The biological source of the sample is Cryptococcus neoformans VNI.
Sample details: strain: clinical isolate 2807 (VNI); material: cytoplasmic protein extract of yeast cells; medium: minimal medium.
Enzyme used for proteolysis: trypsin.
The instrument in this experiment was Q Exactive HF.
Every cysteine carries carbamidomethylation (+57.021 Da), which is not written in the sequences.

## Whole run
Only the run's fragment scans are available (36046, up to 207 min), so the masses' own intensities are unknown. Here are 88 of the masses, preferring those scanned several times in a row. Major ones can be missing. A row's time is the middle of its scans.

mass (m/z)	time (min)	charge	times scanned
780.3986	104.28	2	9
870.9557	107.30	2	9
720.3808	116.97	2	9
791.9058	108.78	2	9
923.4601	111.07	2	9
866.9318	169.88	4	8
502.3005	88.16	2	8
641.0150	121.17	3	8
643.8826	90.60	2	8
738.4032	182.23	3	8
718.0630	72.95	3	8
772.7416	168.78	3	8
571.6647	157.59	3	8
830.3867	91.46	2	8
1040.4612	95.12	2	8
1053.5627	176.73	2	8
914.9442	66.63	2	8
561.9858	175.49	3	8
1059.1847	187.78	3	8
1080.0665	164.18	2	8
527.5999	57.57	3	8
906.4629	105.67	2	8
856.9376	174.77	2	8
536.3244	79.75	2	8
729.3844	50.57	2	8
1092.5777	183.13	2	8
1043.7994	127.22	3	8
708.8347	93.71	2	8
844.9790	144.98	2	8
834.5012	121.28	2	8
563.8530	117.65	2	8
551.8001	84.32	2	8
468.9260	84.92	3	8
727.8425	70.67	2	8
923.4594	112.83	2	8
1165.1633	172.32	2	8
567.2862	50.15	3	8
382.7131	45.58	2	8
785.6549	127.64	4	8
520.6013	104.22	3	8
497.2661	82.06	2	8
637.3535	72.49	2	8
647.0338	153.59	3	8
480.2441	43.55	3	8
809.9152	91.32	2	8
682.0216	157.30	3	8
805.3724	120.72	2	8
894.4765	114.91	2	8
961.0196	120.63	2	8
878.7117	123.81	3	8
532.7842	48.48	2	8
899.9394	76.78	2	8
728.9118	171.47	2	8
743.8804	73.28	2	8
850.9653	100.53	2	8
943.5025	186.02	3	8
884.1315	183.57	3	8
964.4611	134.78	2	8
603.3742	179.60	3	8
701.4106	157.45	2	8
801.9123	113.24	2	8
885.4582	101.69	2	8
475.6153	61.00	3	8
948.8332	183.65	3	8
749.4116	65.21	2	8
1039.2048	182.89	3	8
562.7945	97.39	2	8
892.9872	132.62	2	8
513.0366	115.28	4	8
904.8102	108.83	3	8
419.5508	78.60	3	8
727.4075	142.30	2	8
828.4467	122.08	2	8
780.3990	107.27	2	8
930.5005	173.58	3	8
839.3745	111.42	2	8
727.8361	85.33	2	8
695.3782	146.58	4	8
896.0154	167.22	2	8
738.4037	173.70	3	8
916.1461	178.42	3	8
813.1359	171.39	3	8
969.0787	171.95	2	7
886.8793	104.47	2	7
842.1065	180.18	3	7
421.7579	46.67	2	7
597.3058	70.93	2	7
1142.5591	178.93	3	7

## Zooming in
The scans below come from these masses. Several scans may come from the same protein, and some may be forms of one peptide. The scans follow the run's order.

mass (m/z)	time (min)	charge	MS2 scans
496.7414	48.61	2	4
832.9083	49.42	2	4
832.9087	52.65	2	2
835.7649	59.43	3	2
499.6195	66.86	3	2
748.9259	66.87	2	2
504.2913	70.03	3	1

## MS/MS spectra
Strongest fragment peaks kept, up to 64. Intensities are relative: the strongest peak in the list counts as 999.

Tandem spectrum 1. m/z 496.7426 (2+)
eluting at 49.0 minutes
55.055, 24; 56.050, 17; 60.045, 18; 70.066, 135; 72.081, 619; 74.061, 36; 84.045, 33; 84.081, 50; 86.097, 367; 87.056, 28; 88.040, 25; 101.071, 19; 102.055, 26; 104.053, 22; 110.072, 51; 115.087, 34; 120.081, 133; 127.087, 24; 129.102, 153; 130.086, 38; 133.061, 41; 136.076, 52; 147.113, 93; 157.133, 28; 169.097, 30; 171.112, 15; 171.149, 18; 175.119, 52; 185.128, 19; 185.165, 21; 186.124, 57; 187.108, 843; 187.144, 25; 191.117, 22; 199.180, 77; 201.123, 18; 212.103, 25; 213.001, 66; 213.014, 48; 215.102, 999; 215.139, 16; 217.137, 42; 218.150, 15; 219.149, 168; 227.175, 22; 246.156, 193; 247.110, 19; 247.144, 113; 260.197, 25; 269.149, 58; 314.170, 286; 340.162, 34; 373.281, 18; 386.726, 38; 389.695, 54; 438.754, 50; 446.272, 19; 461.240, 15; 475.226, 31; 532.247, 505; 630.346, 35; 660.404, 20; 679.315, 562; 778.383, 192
Interpretation: DVVFGNDAR (0.99)
Protein: Hsp60-like protein (CNAG_03891, J9VJ21)
Ions assigned: 72.081: V immonium; 87.056: N immonium; 88.040: a1; 120.081: F immonium; 175.119: y1; 187.108: a2; 215.102: b2; 219.149: internal VF-CO; 246.156: y2; 247.144: internal VF; 314.170: b3; 340.162: y6^2; 389.695: y7^2; 461.240: b4; 475.226: y4; 532.247: y5; 679.315: y6; 778.383: y7

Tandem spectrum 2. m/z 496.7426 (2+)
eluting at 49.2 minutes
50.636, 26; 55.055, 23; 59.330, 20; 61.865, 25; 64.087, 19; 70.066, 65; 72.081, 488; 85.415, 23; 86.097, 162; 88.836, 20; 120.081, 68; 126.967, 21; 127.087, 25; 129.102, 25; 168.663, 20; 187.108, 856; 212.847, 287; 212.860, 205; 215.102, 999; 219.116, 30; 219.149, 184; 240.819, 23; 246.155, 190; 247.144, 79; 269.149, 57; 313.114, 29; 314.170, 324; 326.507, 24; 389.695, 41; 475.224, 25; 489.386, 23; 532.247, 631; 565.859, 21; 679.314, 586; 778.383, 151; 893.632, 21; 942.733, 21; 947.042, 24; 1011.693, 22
Same precursor as scan 1 and at about the same time. Recurring here: scan 1's b2, b3, y2, y4, y5, y6, y7 and y7^2.
Interpretation: DVVFGNDAR (0.99)
Protein: Hsp60-like protein (CNAG_03891, J9VJ21)
Ions assigned: 72.081: V immonium; 120.081: F immonium; 187.108: a2; 215.102: b2; 219.149: internal VF-CO; 246.155: y2; 247.144: internal VF; 314.170: b3; 389.695: y7^2; 475.224: y4; 532.247: y5; 679.314: y6; 778.383: y7

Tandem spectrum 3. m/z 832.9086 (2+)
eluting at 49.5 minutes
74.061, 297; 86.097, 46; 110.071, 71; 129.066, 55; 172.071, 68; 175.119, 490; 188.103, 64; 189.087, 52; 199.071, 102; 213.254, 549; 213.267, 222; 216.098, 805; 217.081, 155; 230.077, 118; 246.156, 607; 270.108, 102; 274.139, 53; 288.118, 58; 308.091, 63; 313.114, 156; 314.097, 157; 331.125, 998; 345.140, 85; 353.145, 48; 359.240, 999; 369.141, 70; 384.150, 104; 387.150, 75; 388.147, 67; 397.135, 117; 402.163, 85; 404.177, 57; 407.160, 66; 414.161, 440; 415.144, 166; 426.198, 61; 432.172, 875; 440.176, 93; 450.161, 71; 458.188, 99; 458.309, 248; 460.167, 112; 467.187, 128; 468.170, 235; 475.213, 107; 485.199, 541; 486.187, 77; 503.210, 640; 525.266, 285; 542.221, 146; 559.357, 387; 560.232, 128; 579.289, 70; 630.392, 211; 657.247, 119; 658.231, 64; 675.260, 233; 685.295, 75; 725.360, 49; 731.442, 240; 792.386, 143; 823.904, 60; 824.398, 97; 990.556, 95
Interpretation: TNDTAGDGTTTATVLAR (0.99)
Protein: Hsp60-like protein (CNAG_03891, J9VJ21)
Ions assigned: 74.061: a1; 86.097: L/I immonium; 129.066: internal AG; 175.119: y1; 188.103: a2; 189.087: internal DT-CO; 199.071: b2-NH3; 216.098: b2; 217.081: internal DT; 230.077: internal ND; 246.156: y2; 270.108: internal DTA-H2O; 274.139: internal TTA; 288.118: internal DTA; 313.114: b3-H2O; 314.097: b3-NH3; 331.125: b3; 345.140: internal DTAG; 359.240: y3; 402.163: internal NDTA; 404.177: a4; 414.161: b4-H2O; 415.144: b4-NH3; 432.172: b4; 458.309: y4; 475.213: a5; 485.199: b5-H2O; 486.187: b5-NH3; 503.210: b5; 542.221: b6-H2O; 559.357: y5; 560.232: b6; 630.392: y6; 657.247: b7-H2O; 658.231: b7-NH3; 675.260: b7; 725.360: y15^2; 731.442: y7; 823.904: parent-H2O^2; 824.398: parent-NH3^2; 990.556: y10

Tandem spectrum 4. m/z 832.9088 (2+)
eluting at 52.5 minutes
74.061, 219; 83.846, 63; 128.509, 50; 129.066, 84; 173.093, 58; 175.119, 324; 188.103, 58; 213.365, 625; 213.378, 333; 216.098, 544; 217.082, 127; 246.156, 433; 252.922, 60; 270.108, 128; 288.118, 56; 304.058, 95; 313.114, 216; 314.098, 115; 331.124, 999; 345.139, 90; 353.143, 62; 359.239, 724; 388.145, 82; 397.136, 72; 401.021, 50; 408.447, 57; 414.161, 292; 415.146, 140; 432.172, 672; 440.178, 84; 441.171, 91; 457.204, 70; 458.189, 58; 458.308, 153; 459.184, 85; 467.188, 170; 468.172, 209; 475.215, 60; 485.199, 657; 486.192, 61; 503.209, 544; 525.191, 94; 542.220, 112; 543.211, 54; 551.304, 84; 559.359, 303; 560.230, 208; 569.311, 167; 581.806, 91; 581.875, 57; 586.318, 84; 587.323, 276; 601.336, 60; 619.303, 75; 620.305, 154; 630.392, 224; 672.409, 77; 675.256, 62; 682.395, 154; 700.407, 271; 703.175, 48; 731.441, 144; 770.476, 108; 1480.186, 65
Same precursor as scan 3, but 3 min later. Shared peaks include that scan's b7, y1, y2, y3, y4, y5, y6 and y7.
Interpretation: TNDTAGDGTTTATVLAR (0.99)
Protein: Hsp60-like protein (CNAG_03891, J9VJ21)
Ions assigned: 74.061: a1; 129.066: internal AG; 173.093: internal TA; 175.119: y1; 188.103: a2; 216.098: b2; 217.082: internal DT; 246.156: y2; 270.108: internal DTA-H2O; 288.118: internal DTA; 313.114: b3-H2O; 314.098: b3-NH3; 331.124: b3; 345.139: internal DTAG; 359.239: y3; 414.161: b4-H2O; 415.146: b4-NH3; 432.172: b4; 458.308: y4; 475.215: a5; 485.199: b5-H2O; 503.209: b5; 542.220: b6-H2O; 559.359: y5; 560.230: b6; 581.806: y12^2; 630.392: y6; 675.256: b7; 731.441: y7

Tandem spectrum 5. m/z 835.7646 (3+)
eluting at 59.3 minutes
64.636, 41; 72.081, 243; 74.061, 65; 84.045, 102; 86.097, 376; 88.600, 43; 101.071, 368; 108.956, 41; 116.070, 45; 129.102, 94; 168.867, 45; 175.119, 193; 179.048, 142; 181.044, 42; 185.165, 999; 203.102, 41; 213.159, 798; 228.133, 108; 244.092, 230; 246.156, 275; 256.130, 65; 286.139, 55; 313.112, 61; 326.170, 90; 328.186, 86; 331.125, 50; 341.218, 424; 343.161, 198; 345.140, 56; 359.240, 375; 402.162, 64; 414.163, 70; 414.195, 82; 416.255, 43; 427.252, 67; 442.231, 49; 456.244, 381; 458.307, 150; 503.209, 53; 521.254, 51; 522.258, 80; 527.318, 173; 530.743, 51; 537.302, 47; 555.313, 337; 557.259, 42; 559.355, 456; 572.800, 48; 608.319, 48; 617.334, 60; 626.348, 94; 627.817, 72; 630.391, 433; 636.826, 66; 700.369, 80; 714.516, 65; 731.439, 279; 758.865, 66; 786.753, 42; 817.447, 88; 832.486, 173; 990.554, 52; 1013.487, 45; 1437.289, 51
Compared with scan 4, the neutral mass is about 840.47 Da heavier. Shared peaks include that scan's y1, y2, y3, y4, y5, y6 and y7.
Interpretation: LVQDVASKTNDTAGDGTTTATVLAR (0.99)
Protein: Hsp60-like protein (CNAG_03891, J9VJ21)
Ions assigned: 72.081: V immonium; 74.061: T immonium; 84.045: Q-NH3 immonium; 86.097: L/I immonium; 101.071: Q immonium; 175.119: y1; 185.165: a2; 203.102: internal TT; 213.159: b2; 228.133: internal VQ; 244.092: internal QD; 246.156: y2; 286.139: internal DVA; 313.112: internal TND-H2O; 331.125: internal TND; 341.218: b3; 343.161: internal VQD; 345.140: internal DTAG; 359.240: y3; 402.162: internal NDTA; 414.195: internal QDVA; 442.231: internal VQDV; 456.244: b4; 458.307: y4; 527.318: a5; 537.302: b5-H2O; 555.313: b5; 559.355: y5; 572.800: y12-H2O^2; 608.319: y13-H2O^2; 626.348: b6; 627.817: b12-H2O^2; 630.391: y6; 636.826: b12^2; 731.439: y7; 832.486: y8; 990.554: y10

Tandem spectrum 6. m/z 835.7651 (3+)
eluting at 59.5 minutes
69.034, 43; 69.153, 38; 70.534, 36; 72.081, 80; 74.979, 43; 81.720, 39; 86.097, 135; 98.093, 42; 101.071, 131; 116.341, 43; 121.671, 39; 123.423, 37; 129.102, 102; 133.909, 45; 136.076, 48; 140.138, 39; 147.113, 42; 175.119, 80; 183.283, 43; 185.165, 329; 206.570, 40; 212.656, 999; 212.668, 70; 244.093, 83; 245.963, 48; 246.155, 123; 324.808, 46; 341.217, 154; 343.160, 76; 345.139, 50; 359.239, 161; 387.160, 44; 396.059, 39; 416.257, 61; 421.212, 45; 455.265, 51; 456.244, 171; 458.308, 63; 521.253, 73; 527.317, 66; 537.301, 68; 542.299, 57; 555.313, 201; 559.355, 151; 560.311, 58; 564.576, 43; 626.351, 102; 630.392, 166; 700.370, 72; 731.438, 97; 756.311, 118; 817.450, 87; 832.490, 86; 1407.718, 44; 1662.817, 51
The same precursor as scan 5 and at about the same time. The peaks in common include scan 5's y1, y2, y3, y4, y5, y6, y7 and y8.
Interpretation: LVQDVASKTNDTAGDGTTTATVLAR (0.99)
Protein: Hsp60-like protein (CNAG_03891, J9VJ21)
Ions assigned: 72.081: V immonium; 86.097: L/I immonium; 101.071: Q immonium; 175.119: y1; 185.165: a2; 244.093: internal QD; 246.155: y2; 341.217: b3; 343.160: internal VQD; 345.139: internal DTAG; 359.239: y3; 456.244: b4; 458.308: y4; 527.317: a5; 537.301: b5-H2O; 555.313: b5; 559.355: y5; 626.351: b6; 630.392: y6; 731.438: y7; 832.490: y8

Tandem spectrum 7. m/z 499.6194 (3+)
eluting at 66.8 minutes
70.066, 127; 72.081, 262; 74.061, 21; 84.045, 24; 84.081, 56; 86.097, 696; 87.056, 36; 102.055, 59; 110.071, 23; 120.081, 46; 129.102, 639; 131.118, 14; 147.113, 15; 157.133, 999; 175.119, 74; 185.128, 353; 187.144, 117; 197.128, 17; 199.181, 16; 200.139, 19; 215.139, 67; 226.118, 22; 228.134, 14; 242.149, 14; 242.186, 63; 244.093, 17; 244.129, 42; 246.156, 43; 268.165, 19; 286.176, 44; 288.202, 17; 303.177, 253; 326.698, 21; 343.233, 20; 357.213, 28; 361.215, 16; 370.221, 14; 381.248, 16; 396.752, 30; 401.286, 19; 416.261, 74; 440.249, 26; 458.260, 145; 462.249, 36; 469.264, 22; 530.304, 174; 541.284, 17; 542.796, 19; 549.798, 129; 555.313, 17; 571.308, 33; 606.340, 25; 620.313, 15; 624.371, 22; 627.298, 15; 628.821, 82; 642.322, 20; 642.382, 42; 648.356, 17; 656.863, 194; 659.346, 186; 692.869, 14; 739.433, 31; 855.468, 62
Interpretation: AITLKDPVENLGAR (0.99)
Protein: Hsp60-like protein (CNAG_03891, J9VJ21)
Ions assigned: 70.066: P immonium; 72.081: V immonium; 74.061: T immonium; 84.045: E-H2O immonium; 84.081: K-NH3 immonium; 86.097: L/I immonium; 87.056: N immonium; 102.055: E immonium; 157.133: a2; 175.119: y1; 185.128: b2; 187.144: internal IT-CO; 197.128: internal PV; 200.139: internal NL-CO; 215.139: internal IT; 228.134: internal NL; 242.149: internal LGA; 242.186: internal LK; 244.093: internal EN; 244.129: internal KD; 246.156: y2; 268.165: b3-H2O; 286.176: b3; 303.177: y3; 343.233: internal TLK; 357.213: internal LKD; 361.215: b7-H2O^2; 370.221: b7^2; 381.248: b4-H2O; 416.261: y4; 440.249: internal KDPV; 458.260: internal TLKD; 530.304: y5; 541.284: y10-NH3^2; 549.798: y10^2; 606.340: y11^2; 624.371: b6-H2O; 642.322: y6-NH3; 642.382: b6; 648.356: y12-NH3^2; 656.863: y12^2; 659.346: y6; 739.433: b7; 855.468: y8

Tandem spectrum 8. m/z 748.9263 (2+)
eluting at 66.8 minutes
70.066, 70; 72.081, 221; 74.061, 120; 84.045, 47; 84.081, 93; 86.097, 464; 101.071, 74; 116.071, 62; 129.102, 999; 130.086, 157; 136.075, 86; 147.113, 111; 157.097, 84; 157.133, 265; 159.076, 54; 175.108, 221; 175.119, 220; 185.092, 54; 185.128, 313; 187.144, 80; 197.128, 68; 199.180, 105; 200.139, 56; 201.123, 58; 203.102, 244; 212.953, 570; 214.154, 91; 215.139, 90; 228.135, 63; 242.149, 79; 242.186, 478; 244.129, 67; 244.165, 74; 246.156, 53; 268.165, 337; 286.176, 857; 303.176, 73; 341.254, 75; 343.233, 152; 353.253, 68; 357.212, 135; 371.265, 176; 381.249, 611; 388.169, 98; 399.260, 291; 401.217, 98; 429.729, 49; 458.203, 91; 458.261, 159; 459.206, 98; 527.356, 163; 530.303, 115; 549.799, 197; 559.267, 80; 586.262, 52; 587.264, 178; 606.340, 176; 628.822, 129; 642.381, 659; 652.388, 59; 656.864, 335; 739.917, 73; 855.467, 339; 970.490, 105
The same neutral mass as scan 7, in a different charge state and at about the same time. Shared peaks include that scan's y1, y2, y3, y5, y8, y10^2, y11^2 and y12^2.
Interpretation: AITLKDPVENLGAR (0.99)
Protein: Hsp60-like protein (CNAG_03891, J9VJ21)
Ions assigned: 70.066: P immonium; 72.081: V immonium; 74.061: T immonium; 84.045: E-H2O immonium; 84.081: K-NH3 immonium; 86.097: L/I immonium; 157.133: a2; 175.119: y1; 185.128: b2; 187.144: internal IT-CO; 197.128: internal PV; 200.139: internal NL-CO; 215.139: internal IT; 228.135: internal NL; 242.149: internal LGA; 242.186: internal LK; 244.129: internal KD; 246.156: y2; 268.165: b3-H2O; 286.176: b3; 303.176: y3; 343.233: internal TLK; 357.212: internal LKD; 371.265: a4; 381.249: b4-H2O; 399.260: b4; 458.261: internal TLKD; 527.356: b5; 530.303: y5; 549.799: y10^2; 606.340: y11^2; 642.381: b6; 656.864: y12^2; 739.917: parent-H2O^2; 855.467: y8; 970.490: y9

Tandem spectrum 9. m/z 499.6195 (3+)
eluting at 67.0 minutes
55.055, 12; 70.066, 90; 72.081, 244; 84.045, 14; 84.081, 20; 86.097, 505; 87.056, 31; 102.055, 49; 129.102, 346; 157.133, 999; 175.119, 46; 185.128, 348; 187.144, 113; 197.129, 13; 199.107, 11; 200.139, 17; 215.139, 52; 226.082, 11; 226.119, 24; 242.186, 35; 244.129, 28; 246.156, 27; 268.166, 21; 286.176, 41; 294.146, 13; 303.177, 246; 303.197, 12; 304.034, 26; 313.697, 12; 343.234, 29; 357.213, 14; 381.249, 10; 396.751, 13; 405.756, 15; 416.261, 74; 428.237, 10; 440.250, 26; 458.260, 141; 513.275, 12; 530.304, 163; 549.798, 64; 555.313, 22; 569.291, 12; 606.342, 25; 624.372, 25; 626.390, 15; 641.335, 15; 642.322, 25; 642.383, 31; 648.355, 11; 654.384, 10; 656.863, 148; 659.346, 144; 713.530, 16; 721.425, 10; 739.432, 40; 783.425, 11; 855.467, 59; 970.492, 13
Same precursor as scan 7 and at about the same time. Shared peaks include scan 7's y3, y4, y5, y6, y8, y10^2, y11^2 and y12^2.
Interpretation: AITLKDPVENLGAR (0.99)
Protein: Hsp60-like protein (CNAG_03891, J9VJ21)
Ions assigned: 70.066: P immonium; 72.081: V immonium; 84.045: E-H2O immonium; 84.081: K-NH3 immonium; 86.097: L/I immonium; 87.056: N immonium; 102.055: E immonium; 157.133: a2; 175.119: y1; 185.128: b2; 187.144: internal IT-CO; 197.129: internal PV; 215.139: internal IT; 242.186: internal LK; 244.129: internal KD; 246.156: y2; 268.166: b3-H2O; 286.176: b3; 303.177: y3; 343.234: internal TLK; 357.213: internal LKD; 381.249: b4-H2O; 416.261: y4; 428.237: y8^2; 440.250: internal KDPV; 458.260: internal TLKD; 513.275: y5-NH3; 530.304: y5; 549.798: y10^2; 606.342: y11^2; 624.372: b6-H2O; 641.335: y6-H2O; 642.322: y6-NH3; 642.383: b6; 648.355: y12-NH3^2; 656.863: y12^2; 659.346: y6; 721.425: b7-H2O; 739.432: b7; 855.467: y8; 970.492: y9

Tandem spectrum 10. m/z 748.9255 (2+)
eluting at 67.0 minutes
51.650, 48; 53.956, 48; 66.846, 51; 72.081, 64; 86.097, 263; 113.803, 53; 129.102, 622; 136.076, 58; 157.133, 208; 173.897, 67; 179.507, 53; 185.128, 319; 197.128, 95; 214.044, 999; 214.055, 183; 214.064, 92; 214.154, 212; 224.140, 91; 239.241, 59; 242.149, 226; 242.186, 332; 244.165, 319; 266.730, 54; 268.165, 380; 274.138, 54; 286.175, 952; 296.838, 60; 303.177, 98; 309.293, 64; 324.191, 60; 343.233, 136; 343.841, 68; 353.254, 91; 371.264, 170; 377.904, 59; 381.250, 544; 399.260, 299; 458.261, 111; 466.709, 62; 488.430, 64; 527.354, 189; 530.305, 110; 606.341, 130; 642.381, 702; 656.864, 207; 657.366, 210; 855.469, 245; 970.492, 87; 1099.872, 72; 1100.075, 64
The same neutral mass as scan 7, at another charge and at about the same time. Shared peaks include scan 7's b2, b3, b6, y3, y5, y8, y11^2 and y12^2.
Interpretation: AITLKDPVENLGAR (0.99)
Protein: Hsp60-like protein (CNAG_03891, J9VJ21)
Ions assigned: 72.081: V immonium; 86.097: L/I immonium; 157.133: a2; 185.128: b2; 197.128: internal PV; 242.149: internal LGA; 242.186: internal LK; 268.165: b3-H2O; 286.175: b3; 303.177: y3; 343.233: internal TLK; 371.264: a4; 381.250: b4-H2O; 399.260: b4; 458.261: internal TLKD; 527.354: b5; 530.305: y5; 606.341: y11^2; 642.381: b6; 656.864: y12^2; 657.366: y12^2 13C; 855.469: y8; 970.492: y9

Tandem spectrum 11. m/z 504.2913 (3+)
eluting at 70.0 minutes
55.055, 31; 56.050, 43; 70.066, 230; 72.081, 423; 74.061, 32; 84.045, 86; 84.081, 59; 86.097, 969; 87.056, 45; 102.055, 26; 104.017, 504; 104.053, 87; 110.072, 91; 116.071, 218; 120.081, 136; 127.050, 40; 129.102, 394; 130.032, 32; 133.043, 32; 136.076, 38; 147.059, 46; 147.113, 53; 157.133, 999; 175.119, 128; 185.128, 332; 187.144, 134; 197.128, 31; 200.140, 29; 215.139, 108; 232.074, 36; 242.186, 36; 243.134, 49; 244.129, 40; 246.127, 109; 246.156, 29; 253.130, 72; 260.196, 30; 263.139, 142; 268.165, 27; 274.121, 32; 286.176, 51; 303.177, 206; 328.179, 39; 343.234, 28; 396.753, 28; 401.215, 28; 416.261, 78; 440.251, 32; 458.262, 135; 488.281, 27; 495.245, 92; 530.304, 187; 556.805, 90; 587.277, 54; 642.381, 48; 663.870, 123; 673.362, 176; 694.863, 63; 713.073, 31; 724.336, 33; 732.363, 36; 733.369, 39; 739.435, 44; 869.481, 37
Against scan 8, the neutral mass is about 14.01 Da heavier. Recurring here: scan 8's b2, b3, b6, y1, y2, y3 and y5. Shifted by that mass, divided by the ion's charge: that scan's y8 to 869.481, y10^2 to 556.805, y12^2 to 663.870.
Interpretation: AITLKDPVE(+14.02)NLGAR (0.90)
Protein: Hsp60-like protein (CNAG_03891, J9VJ21)
Ions assigned: 70.066: P immonium; 72.081: V immonium; 74.061: T immonium; 84.081: K-NH3 immonium; 86.097: L/I immonium; 87.056: N immonium; 157.133: a2; 175.119: y1; 185.128: b2; 187.144: internal IT-CO; 197.128: internal PV; 215.139: internal IT; 242.186: internal LK; 243.134: internal VE(+14.02); 244.129: internal KD; 246.156: y2; 268.165: b3-H2O; 286.176: b3; 303.177: y3; 328.179: y6-H2O^2; 343.234: internal TLK; 416.261: y4; 440.251: internal KDPV; 458.262: internal TLKD; 530.304: y5; 556.805: y10^2; 642.381: b6; 663.870: y12^2; 673.362: y6; 739.435: b7; 869.481: y8

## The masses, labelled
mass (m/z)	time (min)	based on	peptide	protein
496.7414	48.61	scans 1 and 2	DVVFGNDAR	Hsp60-like protein (J9VJ21)
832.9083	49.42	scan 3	TNDTAGDGTTTATVLAR	Hsp60-like protein (J9VJ21)
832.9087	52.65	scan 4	TNDTAGDGTTTATVLAR	Hsp60-like protein (J9VJ21)
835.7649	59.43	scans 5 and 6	LVQDVASKTNDTAGDGTTTATVLAR	Hsp60-like protein (J9VJ21)
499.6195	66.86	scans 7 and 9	AITLKDPVENLGAR	Hsp60-like protein (J9VJ21)
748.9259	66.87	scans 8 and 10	AITLKDPVENLGAR	Hsp60-like protein (J9VJ21)
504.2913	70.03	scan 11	AITLKDPVE(+14.02)NLGAR	Hsp60-like protein (J9VJ21)

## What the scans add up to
- Scans 1, 2, 3, 4, 5, 6, 7, 8, 9, 10 and 11: 4 peptides of Hsp60-like protein (CNAG_03891, J9VJ21). These scans cover residues 31-39 and 85-123 of its 581 residues.